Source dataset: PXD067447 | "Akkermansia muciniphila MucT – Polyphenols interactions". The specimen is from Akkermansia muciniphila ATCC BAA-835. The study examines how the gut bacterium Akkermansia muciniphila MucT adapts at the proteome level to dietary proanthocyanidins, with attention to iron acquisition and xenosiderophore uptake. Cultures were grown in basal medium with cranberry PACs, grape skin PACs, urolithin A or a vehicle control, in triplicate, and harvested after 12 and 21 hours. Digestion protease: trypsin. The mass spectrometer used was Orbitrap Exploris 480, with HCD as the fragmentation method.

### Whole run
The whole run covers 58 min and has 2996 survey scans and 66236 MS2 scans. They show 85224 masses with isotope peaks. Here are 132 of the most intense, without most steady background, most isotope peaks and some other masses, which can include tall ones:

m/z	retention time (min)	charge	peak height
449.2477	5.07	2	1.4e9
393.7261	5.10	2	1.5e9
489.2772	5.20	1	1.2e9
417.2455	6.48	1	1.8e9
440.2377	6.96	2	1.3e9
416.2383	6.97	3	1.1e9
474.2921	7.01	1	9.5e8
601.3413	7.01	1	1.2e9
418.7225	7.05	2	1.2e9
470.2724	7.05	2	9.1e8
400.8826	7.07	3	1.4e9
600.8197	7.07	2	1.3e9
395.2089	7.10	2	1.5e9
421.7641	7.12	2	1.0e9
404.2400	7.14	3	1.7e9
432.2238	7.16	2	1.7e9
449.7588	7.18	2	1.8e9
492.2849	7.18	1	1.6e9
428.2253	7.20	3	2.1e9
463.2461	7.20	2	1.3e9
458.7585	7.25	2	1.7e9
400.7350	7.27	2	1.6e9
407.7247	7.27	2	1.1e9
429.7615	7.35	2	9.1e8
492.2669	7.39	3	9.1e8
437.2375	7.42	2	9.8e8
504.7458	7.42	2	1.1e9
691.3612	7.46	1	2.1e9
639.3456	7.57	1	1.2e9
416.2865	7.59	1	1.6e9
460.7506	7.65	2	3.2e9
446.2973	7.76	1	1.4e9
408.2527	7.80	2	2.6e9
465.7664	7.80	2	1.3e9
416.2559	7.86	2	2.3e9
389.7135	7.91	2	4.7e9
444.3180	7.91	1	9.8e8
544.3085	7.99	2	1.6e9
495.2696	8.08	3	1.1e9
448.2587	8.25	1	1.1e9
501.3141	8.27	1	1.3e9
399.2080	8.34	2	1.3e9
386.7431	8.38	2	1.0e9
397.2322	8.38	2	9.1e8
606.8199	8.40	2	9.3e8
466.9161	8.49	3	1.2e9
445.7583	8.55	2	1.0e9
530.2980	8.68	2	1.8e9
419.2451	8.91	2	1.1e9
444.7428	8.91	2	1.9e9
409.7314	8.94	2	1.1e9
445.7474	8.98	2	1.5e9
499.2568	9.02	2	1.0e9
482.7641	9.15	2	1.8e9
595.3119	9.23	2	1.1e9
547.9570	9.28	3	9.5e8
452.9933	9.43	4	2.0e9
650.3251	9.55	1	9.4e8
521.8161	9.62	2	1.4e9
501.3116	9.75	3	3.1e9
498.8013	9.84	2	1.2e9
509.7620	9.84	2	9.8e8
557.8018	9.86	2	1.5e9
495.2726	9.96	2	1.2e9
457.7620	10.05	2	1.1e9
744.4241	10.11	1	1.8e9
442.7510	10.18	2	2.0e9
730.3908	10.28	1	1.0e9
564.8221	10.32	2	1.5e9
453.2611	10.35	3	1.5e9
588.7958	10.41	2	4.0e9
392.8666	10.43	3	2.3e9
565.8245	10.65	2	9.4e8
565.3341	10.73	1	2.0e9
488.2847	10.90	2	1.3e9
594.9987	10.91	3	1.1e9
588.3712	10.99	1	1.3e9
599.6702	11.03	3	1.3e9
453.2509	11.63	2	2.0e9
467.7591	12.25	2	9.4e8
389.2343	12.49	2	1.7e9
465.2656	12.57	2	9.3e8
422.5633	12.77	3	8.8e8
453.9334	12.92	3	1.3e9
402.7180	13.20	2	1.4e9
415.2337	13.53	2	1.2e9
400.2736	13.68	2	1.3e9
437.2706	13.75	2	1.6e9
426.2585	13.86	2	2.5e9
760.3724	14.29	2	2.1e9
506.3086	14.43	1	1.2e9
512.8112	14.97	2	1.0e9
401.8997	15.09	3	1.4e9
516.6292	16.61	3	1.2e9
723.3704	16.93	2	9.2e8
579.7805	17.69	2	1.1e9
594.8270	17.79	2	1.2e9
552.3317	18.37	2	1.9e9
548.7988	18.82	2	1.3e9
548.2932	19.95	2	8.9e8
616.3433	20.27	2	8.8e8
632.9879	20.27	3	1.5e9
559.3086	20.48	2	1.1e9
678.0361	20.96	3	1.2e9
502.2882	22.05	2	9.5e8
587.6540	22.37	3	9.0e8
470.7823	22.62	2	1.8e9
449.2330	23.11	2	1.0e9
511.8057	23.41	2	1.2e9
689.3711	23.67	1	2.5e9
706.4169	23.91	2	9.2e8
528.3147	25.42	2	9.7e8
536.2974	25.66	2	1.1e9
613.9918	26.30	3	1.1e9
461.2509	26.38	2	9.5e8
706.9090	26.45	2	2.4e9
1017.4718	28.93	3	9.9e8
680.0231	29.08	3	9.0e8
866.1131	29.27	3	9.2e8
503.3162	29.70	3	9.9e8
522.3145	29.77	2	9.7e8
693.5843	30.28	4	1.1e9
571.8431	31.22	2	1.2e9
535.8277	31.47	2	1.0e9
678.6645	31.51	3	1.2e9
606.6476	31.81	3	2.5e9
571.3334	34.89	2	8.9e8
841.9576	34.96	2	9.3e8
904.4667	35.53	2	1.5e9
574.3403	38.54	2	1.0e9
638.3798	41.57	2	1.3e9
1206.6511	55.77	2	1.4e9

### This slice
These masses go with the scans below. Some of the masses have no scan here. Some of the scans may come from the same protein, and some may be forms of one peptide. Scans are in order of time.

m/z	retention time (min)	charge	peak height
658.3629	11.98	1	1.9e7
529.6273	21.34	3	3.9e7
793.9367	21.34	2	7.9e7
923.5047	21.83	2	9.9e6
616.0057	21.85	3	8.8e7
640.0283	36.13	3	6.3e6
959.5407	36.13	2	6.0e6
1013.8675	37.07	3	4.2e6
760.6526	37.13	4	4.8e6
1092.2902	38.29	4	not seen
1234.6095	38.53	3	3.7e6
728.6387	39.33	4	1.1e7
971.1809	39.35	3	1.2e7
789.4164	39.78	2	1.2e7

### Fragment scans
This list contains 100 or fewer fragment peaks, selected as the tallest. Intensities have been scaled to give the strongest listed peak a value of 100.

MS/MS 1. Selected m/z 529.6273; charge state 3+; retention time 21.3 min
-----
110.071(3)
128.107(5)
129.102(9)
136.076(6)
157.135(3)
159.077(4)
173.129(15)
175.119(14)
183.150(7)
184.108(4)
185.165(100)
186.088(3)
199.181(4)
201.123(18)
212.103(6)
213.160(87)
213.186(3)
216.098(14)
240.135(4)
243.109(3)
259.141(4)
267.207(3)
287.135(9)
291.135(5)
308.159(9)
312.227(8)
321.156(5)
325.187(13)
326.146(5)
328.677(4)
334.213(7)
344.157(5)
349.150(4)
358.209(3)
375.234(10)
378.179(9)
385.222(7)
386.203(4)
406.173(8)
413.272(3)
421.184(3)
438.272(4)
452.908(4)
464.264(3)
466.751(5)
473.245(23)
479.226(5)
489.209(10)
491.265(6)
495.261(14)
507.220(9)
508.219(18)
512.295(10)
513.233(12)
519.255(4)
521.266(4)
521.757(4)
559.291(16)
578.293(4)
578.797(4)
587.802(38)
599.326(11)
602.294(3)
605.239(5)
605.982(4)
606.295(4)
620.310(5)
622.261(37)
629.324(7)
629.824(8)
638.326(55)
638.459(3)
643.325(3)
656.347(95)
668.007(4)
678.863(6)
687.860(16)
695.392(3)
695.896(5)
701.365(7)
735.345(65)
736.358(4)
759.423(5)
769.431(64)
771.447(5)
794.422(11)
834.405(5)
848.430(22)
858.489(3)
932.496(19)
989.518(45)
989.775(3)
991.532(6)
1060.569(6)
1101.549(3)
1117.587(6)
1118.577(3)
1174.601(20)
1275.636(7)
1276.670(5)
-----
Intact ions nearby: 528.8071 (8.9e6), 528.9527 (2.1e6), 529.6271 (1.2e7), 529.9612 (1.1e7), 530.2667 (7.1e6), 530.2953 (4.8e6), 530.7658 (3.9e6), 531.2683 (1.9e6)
Peptide matches:
1. VLVTGGAGYIGSHTVR | 0.99
Assignments: a2+ 185.17, y6+ 656.35, b2+ 213.16, y7+ 769.43, y13++ 638.33, y9+ 989.52, y12++ 587.80, y12+ 1174.60, y8+ 932.50, int. VT 201.12, y14++ 687.86, y11++ 559.29, int. VT-CO 173.13, int. TGG 216.10, y9++ 495.26, y1+ 175.12, y5+ 599.33, y4+ 512.30, y3+ 375.23, int. TGGA 287.14, y13-H2O++ iso1 629.82, b3+ 312.23, y7++ 385.22, y13-H2O++ 629.32, y13+ 1275.64, immonium Y 136.08, y8++ 466.75, int. SHT 326.15, int. TG 159.08, y12-H2O++ 578.80, y6++ 328.68, int. GAGY 349.15, int. GGAG 243.11, int. GGA 186.09, b4+ 413.27, immonium H 110.07, y3-NH3+ 358.21
Probably co-isolated: NPILNSMDR, charge 2, m/z 530.27; its peaks: b2+ 212.10, b3+ 325.19, y3+ 421.18, b4+ 438.27, y4+ 508.22, y5+ 622.26, y6+ 735.35, y7+ 848.43

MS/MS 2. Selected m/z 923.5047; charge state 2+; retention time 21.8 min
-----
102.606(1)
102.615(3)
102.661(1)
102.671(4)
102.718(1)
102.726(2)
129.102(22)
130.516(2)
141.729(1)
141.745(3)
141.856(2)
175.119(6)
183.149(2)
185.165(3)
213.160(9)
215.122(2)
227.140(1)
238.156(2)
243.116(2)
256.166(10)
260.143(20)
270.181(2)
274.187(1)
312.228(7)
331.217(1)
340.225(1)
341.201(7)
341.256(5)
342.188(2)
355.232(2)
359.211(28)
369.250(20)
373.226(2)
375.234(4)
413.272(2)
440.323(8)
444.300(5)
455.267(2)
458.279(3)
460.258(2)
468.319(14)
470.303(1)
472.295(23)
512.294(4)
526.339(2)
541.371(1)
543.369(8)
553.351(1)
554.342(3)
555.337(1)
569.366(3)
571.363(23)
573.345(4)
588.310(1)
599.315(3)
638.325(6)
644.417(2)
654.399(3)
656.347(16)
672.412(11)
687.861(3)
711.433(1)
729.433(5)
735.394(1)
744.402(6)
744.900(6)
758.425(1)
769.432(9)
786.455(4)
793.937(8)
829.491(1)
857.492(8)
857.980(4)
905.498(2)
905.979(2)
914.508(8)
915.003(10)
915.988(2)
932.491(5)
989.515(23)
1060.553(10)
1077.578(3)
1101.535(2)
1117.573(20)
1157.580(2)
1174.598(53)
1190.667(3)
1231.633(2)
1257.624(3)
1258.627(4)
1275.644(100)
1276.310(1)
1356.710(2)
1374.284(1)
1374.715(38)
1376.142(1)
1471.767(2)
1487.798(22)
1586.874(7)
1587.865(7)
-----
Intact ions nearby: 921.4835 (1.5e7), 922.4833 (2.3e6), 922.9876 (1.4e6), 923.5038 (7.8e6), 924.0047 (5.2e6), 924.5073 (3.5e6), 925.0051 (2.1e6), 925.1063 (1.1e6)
Relative to scan 1, this peptide measures about 259.13 Da heavier. The peaks in common include that scan's y6+, y7+, y8+, y9+, y12+, y13+, y13++ and y14++. Shifted by that mass: scan 1's b2+ to 472.30 (b4+ here), b3+ to 571.36 (b5+ here), b4+ to 672.41 (b6+ here).
Peptide matches:
1. MKVLVTGGAGYIGSHTVR | 0.99
Assignments: y13+ 1275.64, y12+ 1174.60, y14+ 1374.72, b3+ 359.21, b5+ 571.36, y9+ 989.52, b4+ 472.30, y15+ 1487.80, b2+ 260.14, y11+ 1117.57, y6+ 656.35, b6+ 672.41, y10+ 1060.55, y7+ 769.43, int. VL 213.16, a5+ 543.37, int. KVLV 440.32, y16++ 793.94, b9+ 857.49, b10+ 914.51, y16+ iso1 1587.87, y16+ 1586.87, b3-H2O+ 341.20, int. VLV 312.23, y15++ iso1 744.90, y1+ 175.12, y15++ 744.40, y13++ 638.33, int. KVL 341.26, y8+ 932.49, b7+ 729.43, a4+ 444.30, y4+ 512.29, y17++ 857.98, y3+ 375.23, y13-NH3+ 1258.63, b8+ 786.46, b12+ 1190.67, int. VL-CO 185.17, b6-H2O+ 654.40, y14++ 687.86, y13-H2O+ 1257.62, b11+ 1077.58, b5-NH3+ 554.34, b3-NH3+ 342.19, y14-H2O+ 1356.71, a6+ 644.42, y12-NH3+ 1157.58, b4-NH3+ 455.27, b2-NH3+ 243.12, b15+ 1471.77, y15-H2O++ 735.39, y2+ 274.19, a9+ 829.49, a3+ 331.22, b5-H2O+ 553.35

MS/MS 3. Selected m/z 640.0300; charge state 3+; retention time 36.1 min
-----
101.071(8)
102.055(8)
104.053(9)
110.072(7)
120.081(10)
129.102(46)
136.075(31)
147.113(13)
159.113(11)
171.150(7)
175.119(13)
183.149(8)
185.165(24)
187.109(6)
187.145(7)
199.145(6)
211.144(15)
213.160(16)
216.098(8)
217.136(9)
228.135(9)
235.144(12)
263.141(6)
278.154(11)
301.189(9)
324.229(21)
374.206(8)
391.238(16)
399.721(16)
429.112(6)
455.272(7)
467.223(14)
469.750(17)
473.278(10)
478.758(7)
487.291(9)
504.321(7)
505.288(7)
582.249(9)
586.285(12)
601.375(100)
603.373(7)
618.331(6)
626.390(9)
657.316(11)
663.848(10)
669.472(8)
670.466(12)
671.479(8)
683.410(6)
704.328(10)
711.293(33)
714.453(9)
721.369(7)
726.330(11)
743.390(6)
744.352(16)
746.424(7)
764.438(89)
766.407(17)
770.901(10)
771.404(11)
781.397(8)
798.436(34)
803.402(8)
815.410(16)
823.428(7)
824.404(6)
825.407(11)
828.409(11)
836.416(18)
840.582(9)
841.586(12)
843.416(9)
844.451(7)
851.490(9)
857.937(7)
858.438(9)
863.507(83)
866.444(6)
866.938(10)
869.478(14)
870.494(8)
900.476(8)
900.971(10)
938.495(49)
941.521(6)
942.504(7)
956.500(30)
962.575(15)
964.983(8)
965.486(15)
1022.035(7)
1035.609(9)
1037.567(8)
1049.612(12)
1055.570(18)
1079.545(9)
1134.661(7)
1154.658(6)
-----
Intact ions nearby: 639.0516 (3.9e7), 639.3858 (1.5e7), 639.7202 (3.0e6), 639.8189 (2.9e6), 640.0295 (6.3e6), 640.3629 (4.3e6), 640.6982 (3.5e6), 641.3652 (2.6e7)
Peptide matches:
1. LVKGDLGDASVVYPLLMK | 0.99
Assignments: y5+ 601.38, y6+ 764.44, y7+ 863.51, b10-H2O+ 938.50, y1-H2O+ 129.10, b8+ 798.44, immonium Y 136.08, b10+ 956.50, a2+ 185.17, b3-NH3+ 324.23, b11+ 1055.57, b10-H2O++ 469.75, b8++ 399.72, b2+ 213.16, y3+ 391.24, int. PL 211.14, y8+ 962.58, b9+ 869.48, y1+ 147.11, int. VY-CO 235.14, y9+ 1049.61, y2+ 278.15, int. SV-CO 159.11, y8-NH3++ 473.28, b6+ 626.39, y4-NH3+ 487.29, y5++ 301.19, immonium M 104.05, int. PL-CO 183.15, y3-NH3+ 374.21, b11-H2O+ 1037.57, int. PLLM 455.27, b10++ 478.76, y16-H2O++ 844.45, int. VV-CO 171.15, y4+ 504.32, int. SV 187.11, int. VY 263.14, b7+ 683.41, b12+ 1154.66, int. VV 199.15, y11++ 618.33

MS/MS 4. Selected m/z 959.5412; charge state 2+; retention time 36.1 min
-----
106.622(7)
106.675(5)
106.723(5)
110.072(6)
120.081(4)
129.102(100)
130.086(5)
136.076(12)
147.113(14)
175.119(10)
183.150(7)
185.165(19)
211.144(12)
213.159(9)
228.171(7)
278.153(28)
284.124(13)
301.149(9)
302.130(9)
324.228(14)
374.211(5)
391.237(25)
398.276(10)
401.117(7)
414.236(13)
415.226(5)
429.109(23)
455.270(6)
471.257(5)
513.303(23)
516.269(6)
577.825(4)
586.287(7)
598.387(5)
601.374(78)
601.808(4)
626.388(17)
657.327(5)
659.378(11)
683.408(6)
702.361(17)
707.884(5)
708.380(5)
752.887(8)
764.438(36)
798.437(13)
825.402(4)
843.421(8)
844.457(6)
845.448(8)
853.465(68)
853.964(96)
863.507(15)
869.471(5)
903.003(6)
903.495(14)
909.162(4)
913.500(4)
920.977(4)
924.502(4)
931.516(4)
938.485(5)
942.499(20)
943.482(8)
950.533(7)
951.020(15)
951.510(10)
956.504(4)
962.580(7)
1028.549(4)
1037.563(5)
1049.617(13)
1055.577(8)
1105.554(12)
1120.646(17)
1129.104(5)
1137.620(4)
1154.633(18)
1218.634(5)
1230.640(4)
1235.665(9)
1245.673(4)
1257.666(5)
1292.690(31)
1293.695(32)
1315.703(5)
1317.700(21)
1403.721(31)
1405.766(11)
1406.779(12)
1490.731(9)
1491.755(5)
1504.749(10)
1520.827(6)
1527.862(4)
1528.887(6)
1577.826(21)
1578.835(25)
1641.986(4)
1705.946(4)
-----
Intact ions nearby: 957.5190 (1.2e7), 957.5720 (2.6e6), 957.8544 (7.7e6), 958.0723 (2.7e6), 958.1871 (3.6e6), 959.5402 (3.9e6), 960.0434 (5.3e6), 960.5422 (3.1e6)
The same neutral mass as scan 3, in a different charge state and at about the same time. Recurring here: that scan's y1+, y2+, y3+, y5+, y6+, y7+, y8+ and y9+.
Peptide matches:
1. LVKGDLGDASVVYPLLMK | 0.99
Assignments: y1-H2O+ 129.10, y16++ iso1 853.96, y5+ 601.37, y16++ 853.47, y6+ 764.44, y12+ iso1 1293.70, y12+ 1292.69, y2+ 278.15, y3+ 391.24, y15+ iso1 1578.84, b5+ 513.30, b13+ 1317.70, y15+ 1577.83, a2+ 185.17, b12+ 1154.63, y10+ 1120.65, b6+ 626.39, p-NH3++ 951.02, y7+ 863.51, b3-NH3+ 324.23, y1+ 147.11, y9+ 1049.62, int. KGDL 414.24, b8+ 798.44, y13+ iso1 1406.78, immonium Y 136.08, int. PL 211.14, y13+ 1405.77, b4+ 398.28, int. KGD 301.15, y11+ 1235.67, b2+ 213.16, b11+ 1055.58, p-H2O++ 950.53, y8+ 962.58, int. VK 228.17, int. PL-CO 183.15, int. PLLM 455.27, y14+ 1520.83, y16-H2O++ 844.46, b7+ 683.41, y17++ 903.00, b9+ 869.47, y1-NH3+ 130.09, y11-NH3+ 1218.63, b10-H2O+ 938.49, b14++ iso1 708.38, b11-H2O+ 1037.56, b14++ 707.88, y3-NH3+ 374.21, b10+ 956.50, b12++ 577.83, b15+ 1527.86, b12-NH3+ 1137.62, y16+ 1705.95

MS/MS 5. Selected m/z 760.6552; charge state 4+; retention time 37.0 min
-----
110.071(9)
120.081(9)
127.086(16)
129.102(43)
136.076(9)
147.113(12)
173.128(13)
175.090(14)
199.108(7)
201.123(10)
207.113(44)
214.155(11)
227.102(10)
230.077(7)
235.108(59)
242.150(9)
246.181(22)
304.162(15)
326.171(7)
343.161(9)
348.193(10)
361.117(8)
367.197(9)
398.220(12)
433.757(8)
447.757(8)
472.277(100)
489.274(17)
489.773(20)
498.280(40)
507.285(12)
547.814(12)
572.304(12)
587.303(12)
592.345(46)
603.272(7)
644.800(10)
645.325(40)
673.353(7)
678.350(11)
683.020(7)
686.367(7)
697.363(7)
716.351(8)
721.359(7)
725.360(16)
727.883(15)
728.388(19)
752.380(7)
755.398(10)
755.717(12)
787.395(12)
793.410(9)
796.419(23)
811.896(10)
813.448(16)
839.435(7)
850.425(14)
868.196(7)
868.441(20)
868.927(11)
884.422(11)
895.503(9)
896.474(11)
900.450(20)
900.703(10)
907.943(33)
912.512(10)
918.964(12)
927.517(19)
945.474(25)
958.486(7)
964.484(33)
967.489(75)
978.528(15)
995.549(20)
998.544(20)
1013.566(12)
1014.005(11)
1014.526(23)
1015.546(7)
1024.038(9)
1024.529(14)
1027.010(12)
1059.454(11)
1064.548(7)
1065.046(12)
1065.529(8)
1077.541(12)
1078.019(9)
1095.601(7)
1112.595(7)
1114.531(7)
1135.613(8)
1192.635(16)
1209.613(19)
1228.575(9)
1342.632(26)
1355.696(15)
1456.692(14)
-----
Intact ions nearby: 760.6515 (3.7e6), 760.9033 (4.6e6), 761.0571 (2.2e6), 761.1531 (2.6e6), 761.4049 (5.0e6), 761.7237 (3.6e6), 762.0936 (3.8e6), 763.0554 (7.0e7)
Peptide matches:
1. QLVKTGADVTVLDNMVYGHAGALVDPEVK | 0.99
Assignments: y4+ 472.28, y1-H2O+ 129.10, b10-H2O++ 498.28, y18++ 964.48, y17++ 907.94, b8-NH3+ 796.42, y2+ 246.18, b10-H2O+ 995.55, y10+ 998.54, y26+++ 900.45, y9+ 927.52, b8+ 813.45, y12+ 1192.64, y13+ 1355.70, y16++ 850.43, b11-H2O++ 547.81, y5+ 587.30, b10+ 1013.57, b10++ 507.29, y12+++ 398.22, y1+ 147.11, y20++ iso1 1065.05, y13++ 678.35, a2+ 214.16, y19++ 1014.01, b9+ 912.51, b15++ 793.41, b2+ 242.15, immonium Y 136.08, immonium H 110.07, int. LDN 343.16, y11+ 1135.61, b9-H2O++ 447.76, int. DNM 361.12, int. PEV 326.17, y20++ 1064.55, y6+ 686.37, b11-NH3+ 1095.60
Probably co-isolated: SFLPTIFEHPYEIDPKYGK, charge 3, m/z 761.06; its peaks: b2+ 235.11, b3+ 348.19, y3+ 367.20, y5+ 592.35, y10+ 1209.61

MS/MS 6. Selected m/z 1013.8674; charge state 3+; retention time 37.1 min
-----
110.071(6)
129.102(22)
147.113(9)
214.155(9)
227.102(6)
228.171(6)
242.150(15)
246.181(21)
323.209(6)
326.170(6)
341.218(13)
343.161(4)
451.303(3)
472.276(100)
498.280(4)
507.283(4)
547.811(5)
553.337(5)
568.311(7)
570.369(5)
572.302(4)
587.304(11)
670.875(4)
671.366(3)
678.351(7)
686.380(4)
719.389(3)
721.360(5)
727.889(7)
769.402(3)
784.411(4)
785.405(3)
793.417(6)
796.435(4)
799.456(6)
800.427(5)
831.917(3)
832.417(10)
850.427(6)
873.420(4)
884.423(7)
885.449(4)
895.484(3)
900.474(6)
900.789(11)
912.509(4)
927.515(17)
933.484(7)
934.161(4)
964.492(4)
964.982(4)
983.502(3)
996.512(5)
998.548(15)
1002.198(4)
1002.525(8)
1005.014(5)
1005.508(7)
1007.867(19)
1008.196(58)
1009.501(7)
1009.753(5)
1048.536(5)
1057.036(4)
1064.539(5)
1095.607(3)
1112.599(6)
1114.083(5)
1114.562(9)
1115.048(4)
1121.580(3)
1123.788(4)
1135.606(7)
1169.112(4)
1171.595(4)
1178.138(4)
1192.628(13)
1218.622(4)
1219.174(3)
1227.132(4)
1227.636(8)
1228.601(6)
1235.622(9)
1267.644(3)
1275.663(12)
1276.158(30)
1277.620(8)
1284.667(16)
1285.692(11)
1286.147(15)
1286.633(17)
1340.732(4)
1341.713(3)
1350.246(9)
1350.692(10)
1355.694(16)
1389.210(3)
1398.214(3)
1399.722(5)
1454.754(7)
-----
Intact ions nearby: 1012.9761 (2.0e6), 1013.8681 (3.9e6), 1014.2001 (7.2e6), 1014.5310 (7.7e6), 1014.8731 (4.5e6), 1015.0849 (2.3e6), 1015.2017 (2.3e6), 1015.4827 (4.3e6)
The same neutral mass as scan 5, in a different charge state and at about the same time. Shared peaks include scan 5's y10+, y11+, y12+, y13+, y13++, y16++, y18++ and y20++.
Peptide matches:
1. QLVKTGADVTVLDNMVYGHAGALVDPEVK | 0.99
Assignments: y4+ 472.28, p-NH3+++ 1008.20, b25-NH3++ 1276.16, y1-H2O+ 129.10, y2+ 246.18, p-H2O+++ 1007.87, y9+ 927.52, b25++ 1284.67, y13+ 1355.69, y25++ 1286.15, y10+ 998.55, b2+ 242.15, b3+ 341.22, y12+ 1192.63, b25-H2O++ 1275.66, y5+ 587.30, y1+ 147.11, a2+ 214.16, y24++ 1235.62, y25-NH3++ 1277.62, b24++ iso1 1227.64, y13++ 678.35, b14++ 727.89, y14+ 1454.75, y11++ 568.31, y19-NH3++ 1005.51, y11+ 1135.61, y27+++ 933.48, int. PEV 326.17, b15++ 793.42, int. PE 227.10, y2-H2O+ 228.17, y16++ 850.43, immonium H 110.07, y7+ 799.46, b3-H2O+ 323.21, b11-H2O++ 547.81, b20-NH3++ 1048.54, b5-NH3+ 553.34, y20++ 1064.54, y21++ 1114.08, y19-H2O++ 1005.01, y27++ 1399.72, b5+ 570.37, y18++ 964.49, b10-H2O++ 498.28, y6+ 686.38, b8-NH3+ 796.44, b13++ 670.88, b9+ 912.51, b23-NH3++ 1169.11, y22++ 1171.60, b13+ 1340.73, int. LDN 343.16, b20++ 1057.04, b24++ 1227.13, b24-NH3++ 1218.62, b10++ 507.28, b15-H2O++ 784.41, b14-NH3++ 719.39, b11-NH3+ 1095.61, b27-NH3++ 1389.21, b4-H2O+ 451.30, b9-NH3+ 895.48

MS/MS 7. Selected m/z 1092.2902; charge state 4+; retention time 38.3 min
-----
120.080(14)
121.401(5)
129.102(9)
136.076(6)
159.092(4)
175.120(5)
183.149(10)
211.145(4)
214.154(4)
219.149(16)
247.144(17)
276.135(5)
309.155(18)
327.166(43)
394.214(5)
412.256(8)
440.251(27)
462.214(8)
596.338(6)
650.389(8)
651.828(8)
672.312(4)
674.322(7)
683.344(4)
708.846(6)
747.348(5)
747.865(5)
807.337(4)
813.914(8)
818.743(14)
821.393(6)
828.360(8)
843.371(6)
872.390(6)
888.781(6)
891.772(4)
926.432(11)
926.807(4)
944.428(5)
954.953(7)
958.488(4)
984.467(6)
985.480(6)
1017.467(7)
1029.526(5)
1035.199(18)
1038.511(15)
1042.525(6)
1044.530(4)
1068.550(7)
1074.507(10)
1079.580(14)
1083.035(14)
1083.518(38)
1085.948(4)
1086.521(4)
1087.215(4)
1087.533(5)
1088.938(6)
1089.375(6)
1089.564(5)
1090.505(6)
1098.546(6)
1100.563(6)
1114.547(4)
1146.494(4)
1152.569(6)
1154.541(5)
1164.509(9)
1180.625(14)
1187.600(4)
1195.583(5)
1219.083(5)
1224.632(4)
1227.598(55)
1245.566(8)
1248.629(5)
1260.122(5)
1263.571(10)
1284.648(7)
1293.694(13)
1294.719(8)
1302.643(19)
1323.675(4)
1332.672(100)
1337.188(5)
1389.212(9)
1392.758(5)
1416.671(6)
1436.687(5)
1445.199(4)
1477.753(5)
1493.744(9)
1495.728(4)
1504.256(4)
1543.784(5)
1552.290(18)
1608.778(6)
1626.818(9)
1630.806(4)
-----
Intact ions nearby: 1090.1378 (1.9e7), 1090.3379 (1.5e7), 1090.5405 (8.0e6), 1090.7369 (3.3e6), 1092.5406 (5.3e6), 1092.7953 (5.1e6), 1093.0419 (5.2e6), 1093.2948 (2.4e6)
Peptide matches:
1. FVFSSTCATYGVPTQIPIPETEKQDPINPYGSSKYMLEK | 0.90
Assignments: y23++ 1332.67, y21++ 1227.60, int. PTQ 327.17, int. PTQI 440.25, y11+ 1302.64, y27++ 1552.29, int. PTQ-H2O 309.16, y27+++ 1035.20, b2+ 247.14, a2+ 219.15, immonium F 120.08, y21+++ 818.74, int. IP-CO 183.15, b12+ 1263.57, b11+ 1164.51, y24++ 1389.21, y1-H2O+ 129.10, y14+ 1626.82, y11++ 651.83, b12-H2O+ 1245.57, int. PTQIPI 650.39, y14++ 813.91, y9+ 1042.53, y23+++ 888.78, immonium Y 136.08, y12++ 708.85, y12+ 1416.67, b8+ 843.37, y27-NH3++ 1543.78, b3+ 394.21, b9+ 944.43, y21-NH3++ 1219.08, y19++ 1114.55, y23-H2O++ 1323.68, y5+ 683.34, int. IP 211.15, b11-H2O+ 1146.49, y29+++ 1087.22

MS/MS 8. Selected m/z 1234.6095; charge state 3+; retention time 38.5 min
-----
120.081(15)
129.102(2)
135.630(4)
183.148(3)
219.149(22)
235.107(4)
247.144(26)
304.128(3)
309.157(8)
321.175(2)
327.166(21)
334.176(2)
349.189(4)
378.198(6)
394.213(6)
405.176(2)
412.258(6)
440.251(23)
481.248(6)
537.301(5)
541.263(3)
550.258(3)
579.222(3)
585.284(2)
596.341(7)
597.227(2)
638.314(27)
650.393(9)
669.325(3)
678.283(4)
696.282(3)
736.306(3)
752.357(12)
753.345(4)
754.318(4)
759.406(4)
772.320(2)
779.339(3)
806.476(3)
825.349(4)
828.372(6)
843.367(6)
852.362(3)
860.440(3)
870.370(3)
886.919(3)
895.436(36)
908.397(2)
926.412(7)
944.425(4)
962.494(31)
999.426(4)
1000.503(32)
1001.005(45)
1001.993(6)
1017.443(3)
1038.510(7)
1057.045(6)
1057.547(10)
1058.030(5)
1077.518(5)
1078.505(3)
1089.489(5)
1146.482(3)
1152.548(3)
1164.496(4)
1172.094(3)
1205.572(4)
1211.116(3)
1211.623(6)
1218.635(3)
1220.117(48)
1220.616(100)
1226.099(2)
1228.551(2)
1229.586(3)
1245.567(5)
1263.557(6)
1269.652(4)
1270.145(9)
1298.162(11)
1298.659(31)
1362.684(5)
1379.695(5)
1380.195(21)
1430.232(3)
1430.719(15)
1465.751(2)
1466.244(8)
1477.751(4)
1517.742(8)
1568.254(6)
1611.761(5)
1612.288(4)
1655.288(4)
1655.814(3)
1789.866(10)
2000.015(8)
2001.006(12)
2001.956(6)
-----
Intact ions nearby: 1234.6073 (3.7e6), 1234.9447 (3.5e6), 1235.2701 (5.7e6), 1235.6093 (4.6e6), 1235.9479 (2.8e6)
Compared with scan 7, this peptide measures about 664.33 Da lighter. Recurring here: scan 7's b2+, b3+, b8+, b9+, b11+ and b12+. Moved by the same mass, divided by the ion's charge: scan 7's y9+ to 378.20 (y4+ here), y11+ to 638.31 (y6+ here), y12+ to 752.36 (y7+ here), y14+ to 962.49 (y9+ here), y21++ to 895.44 (y16++ here).
Peptide matches:
1. FVFSSTCATYGVPTQIPIPETEKQDPINPYGSSK | 0.99
Assignments: y22++ iso1 1220.62, y22++ 1220.12, y18++ iso1 1001.01, y16++ 895.44, y18++ 1000.50, y9+ 962.49, y24++ iso1 1298.66, y6+ 638.31, b2+ 247.14, int. PTQI 440.25, a2+ 219.15, int. PTQ 327.17, immonium F 120.08, y18+ iso1 2001.01, y7+ 752.36, y24++ 1298.16, y16+ 1789.87, y19++ iso1 1057.55, y23++ iso1 1270.15, y18+ 2000.02, int. PTQ-H2O 309.16, y27++ iso1 1466.24, b9-H2O+ 926.41, y4+ 378.20, b3+ 394.21, b8+ 843.37, b12+ 1263.56, b4+ 481.25, y19++ 1057.05, y22-NH3++ 1211.62, y10+ 1077.52, b12-H2O+ 1245.57, y25++ 1379.70, b10-H2O+ 1089.49, int. PTQIP 537.30, b11+ 1164.50, y11+ 1205.57, b9+ 944.43, y23++ 1269.65, int. FS 235.11, b8-H2O+ 825.35, b7-H2O+ 754.32, b11-H2O+ 1146.48, y26++ 1430.23, b5-H2O+ 550.26, y22-H2O++ 1211.12, y16-NH3++ 886.92, y5+ 541.26, b6+ 669.33, y27++ 1465.75, int. VFS 334.18, int. PETEK 585.28, y1-H2O+ 129.10, b7+ 772.32, int. PYGS 405.18, y3+ 321.18

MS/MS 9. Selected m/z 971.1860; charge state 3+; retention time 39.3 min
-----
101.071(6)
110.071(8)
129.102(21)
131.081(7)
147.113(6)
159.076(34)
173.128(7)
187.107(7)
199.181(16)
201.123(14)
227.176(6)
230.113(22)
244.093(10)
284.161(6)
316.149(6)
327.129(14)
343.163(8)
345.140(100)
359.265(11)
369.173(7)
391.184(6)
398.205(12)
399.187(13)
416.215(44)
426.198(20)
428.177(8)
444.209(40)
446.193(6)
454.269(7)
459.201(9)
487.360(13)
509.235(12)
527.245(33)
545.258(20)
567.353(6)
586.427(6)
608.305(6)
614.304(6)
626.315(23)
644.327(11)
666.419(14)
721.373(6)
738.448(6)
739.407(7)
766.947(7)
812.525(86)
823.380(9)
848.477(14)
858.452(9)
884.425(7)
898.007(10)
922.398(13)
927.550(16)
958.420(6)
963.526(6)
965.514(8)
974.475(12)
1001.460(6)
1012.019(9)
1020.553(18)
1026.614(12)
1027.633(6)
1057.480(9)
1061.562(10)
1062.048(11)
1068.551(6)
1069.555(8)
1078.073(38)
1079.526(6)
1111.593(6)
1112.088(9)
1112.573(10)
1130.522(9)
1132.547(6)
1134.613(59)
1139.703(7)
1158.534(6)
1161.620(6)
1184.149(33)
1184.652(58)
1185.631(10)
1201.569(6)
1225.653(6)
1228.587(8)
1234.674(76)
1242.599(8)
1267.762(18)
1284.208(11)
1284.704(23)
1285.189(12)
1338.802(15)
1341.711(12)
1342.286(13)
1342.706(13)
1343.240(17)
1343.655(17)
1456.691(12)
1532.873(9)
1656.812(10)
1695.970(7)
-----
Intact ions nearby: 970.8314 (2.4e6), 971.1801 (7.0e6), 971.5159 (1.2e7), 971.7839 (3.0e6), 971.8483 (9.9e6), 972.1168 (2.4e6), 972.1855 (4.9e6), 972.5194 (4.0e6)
Peptide matches:
1. TGADVTVLDNMVYGHAGALVDPEVKLVK | 0.90
Assignments: b4+ 345.14, y7+ 812.53, y23++ 1234.67, y21++ 1134.61, y22++ iso1 1184.65, a5+ 416.22, b5+ 444.21, y20++ 1078.07, b2+ 159.08, y22++ 1184.15, b6-H2O+ 527.25, b7-H2O+ 626.32, y24++ iso1 1284.70, b3+ 230.11, y1-H2O+ 129.10, b6+ 545.26, b5-H2O+ 426.20, y19++ 1020.55, y12+ 1267.76, y8+ 927.55, y13+ 1338.80, int. VT 201.12, y16++ 848.48, b4-H2O+ 327.13, int. PEVKLV 666.42, y4+ 487.36, y25++ 1341.71, y9+ 1026.61, b7+ 644.33, y3+ 359.27, y24++ 1284.21, int. GAD 244.09, y17++ 898.01, y15+ 1532.87, y20-NH3++ 1069.56, int. LDN 343.16, p-NH3+++ 965.51, immonium H 110.07, y10+ 1139.70, int. VT-CO 173.13, int. PEVK 454.27, y15++ 766.95, a2+ 131.08, b8-H2O+ 739.41, y5+ 586.43, y1+ 147.11, int. PEVKL 567.35, y18++ 963.53, y23-H2O++ 1225.65, int. DVT 316.15

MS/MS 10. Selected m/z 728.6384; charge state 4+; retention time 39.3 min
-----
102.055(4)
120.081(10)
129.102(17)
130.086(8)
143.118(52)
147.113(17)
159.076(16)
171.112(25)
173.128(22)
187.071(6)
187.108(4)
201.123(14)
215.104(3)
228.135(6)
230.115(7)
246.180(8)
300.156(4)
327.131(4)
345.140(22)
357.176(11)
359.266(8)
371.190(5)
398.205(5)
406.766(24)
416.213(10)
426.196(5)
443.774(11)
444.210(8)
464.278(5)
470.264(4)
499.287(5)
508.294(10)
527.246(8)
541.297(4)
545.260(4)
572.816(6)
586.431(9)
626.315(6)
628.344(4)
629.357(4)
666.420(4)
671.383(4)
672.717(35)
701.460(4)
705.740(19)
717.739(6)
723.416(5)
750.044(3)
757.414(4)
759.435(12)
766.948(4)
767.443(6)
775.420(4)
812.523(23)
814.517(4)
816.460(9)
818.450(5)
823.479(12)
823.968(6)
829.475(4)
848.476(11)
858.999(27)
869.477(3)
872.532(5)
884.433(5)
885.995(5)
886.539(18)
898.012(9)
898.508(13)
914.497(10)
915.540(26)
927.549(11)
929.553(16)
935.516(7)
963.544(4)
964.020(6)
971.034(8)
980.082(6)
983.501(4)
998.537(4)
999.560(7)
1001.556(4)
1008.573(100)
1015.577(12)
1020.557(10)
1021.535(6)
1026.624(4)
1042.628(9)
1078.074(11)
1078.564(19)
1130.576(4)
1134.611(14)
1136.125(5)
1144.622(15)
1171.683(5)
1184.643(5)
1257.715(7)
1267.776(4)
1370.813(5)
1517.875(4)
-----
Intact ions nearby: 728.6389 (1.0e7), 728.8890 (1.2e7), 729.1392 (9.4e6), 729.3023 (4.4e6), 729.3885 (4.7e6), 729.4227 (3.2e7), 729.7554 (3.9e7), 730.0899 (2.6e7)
The same neutral mass as scan 9, at another charge and at about the same time. Shared peaks include that scan's y12+, y15++, y16++, y17++, y18++, y19++, y20++ and y21++.
Peptide matches:
1. TGADVTVLDNMVYGHAGALVDPEVKLVK | 0.99
Assignments: y7++ 406.77, y7+ 812.52, b4+ 345.14, y1+ 147.11, y1-H2O+ 129.10, b2+ 159.08, y21++ 1134.61, y17++ iso1 898.51, y16++ 848.48, y20++ 1078.07, y8+ 927.55, a5+ 416.21, y19++ 1020.56, y17++ 898.01, y5+ 586.43, y2+ 246.18, b5+ 444.21, y3+ 359.27, b6-H2O+ 527.25, y1-NH3+ 130.09, b3+ 230.12, y15++ iso1 767.44, b7-H2O+ 626.32, y8++ 464.28, b5-H2O+ 426.20, b6+ 545.26, y9+ 1026.62, int. PEVKLV 666.42, y18++ 963.54, immonium E 102.06, y12+ 1267.78, y15++ 766.95, b4-H2O+ 327.13, b8+ 757.41

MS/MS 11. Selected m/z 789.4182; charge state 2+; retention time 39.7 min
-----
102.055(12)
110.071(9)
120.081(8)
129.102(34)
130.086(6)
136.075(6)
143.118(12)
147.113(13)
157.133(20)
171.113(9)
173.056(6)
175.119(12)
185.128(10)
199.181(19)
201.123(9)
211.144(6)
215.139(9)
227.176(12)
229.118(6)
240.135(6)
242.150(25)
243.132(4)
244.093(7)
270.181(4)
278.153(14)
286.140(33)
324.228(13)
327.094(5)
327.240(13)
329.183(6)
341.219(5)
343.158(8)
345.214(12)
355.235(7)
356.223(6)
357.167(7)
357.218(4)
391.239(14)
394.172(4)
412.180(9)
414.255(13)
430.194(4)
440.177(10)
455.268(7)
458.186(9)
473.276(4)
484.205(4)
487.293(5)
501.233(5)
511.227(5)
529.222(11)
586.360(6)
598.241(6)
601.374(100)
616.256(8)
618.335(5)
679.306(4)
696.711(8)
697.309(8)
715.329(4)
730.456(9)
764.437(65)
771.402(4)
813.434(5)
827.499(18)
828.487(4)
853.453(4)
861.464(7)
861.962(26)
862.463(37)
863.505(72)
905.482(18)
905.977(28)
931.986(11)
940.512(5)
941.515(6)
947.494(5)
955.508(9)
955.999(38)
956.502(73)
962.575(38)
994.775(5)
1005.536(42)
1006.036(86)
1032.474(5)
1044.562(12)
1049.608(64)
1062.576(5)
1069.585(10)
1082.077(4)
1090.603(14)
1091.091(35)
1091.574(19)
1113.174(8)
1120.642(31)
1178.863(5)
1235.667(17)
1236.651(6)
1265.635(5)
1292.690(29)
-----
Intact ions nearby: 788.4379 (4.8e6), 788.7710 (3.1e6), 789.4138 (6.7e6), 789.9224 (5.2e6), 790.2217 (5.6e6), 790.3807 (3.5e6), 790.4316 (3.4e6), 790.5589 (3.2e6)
Relative to scan 4, this peptide measures about 340.25 Da lighter. The peaks in common include scan 4's y5+, y6+, y7+, y8+, y9+, y10+, y11+ and y12+. Shifted by that mass: that scan's b5+ to 173.06 (b2+ here), b6+ to 286.14 (b3+ here), b7+ to 343.16 (b4+ here), b8+ to 458.19 (b5+ here), b9+ to 529.22 (b6+ here).
Peptide matches:
1. GDLGDASVVYPLLMK | 0.99
Assignments: y5+ 601.37, y7+ 863.51, y6+ 764.44, y9+ 1049.61, y8+ 962.58, y1-H2O+ 129.10, b3+ 286.14, y10+ 1120.64, y12+ 1292.69, y11+ 1235.67, y3+ 391.24, y2+ 278.15, y1+ 147.11, int. PLL 324.23, b6+ 529.22, b5-H2O+ 440.18, b5+ 458.19, b8-H2O+ 697.31, b7+ 616.26, b4+ 343.16, int. PLLM 455.27, int. GDA 244.09, b7-H2O+ 598.24, y1-NH3+ 130.09, immonium Y 136.08, b2+ 173.06, y4-NH3+ 487.29, y11++ 618.34, a6+ 501.23, a5+ 430.19, y8-NH3++ 473.28, b8+ 715.33

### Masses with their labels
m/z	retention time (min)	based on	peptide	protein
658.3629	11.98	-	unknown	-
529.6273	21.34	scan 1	VLVTGGAGYIGSHTVR	UDP-glucose 4-epimerase (B2UR66)
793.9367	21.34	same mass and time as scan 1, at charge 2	VLVTGGAGYIGSHTVR	UDP-glucose 4-epimerase (B2UR66)
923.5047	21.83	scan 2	MKVLVTGGAGYIGSHTVR	UDP-glucose 4-epimerase (B2UR66)
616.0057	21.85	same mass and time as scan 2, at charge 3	MKVLVTGGAGYIGSHTVR	UDP-glucose 4-epimerase (B2UR66)
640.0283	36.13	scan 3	LVKGDLGDASVVYPLLMK	UDP-glucose 4-epimerase (B2UR66)
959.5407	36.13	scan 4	LVKGDLGDASVVYPLLMK	UDP-glucose 4-epimerase (B2UR66)
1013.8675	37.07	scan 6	QLVKTGADVTVLDNMVYGHAGALVDPEVK	UDP-glucose 4-epimerase (B2UR66)
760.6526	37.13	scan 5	QLVKTGADVTVLDNMVYGHAGALVDPEVK	UDP-glucose 4-epimerase (B2UR66)
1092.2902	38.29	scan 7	FVFSSTCATYGVPTQIPIPETEKQDPINPYGSSKYMLEK	UDP-glucose 4-epimerase (B2UR66)
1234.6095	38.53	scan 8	FVFSSTCATYGVPTQIPIPETEKQDPINPYGSSK	UDP-glucose 4-epimerase (B2UR66)
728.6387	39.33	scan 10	TGADVTVLDNMVYGHAGALVDPEVKLVK	UDP-glucose 4-epimerase (B2UR66)
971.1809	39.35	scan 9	TGADVTVLDNMVYGHAGALVDPEVKLVK	UDP-glucose 4-epimerase (B2UR66)
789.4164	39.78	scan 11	GDLGDASVVYPLLMK	UDP-glucose 4-epimerase (B2UR66)

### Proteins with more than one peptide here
- Scans 1, 2, 3, 4, 5, 6, 7, 8, 9, 10 and 11: 8 peptides of UDP-glucose 4-epimerase (Amuc_1125, B2UR66). These scans cover residues 1-65 and 113-151 of its 329 residues.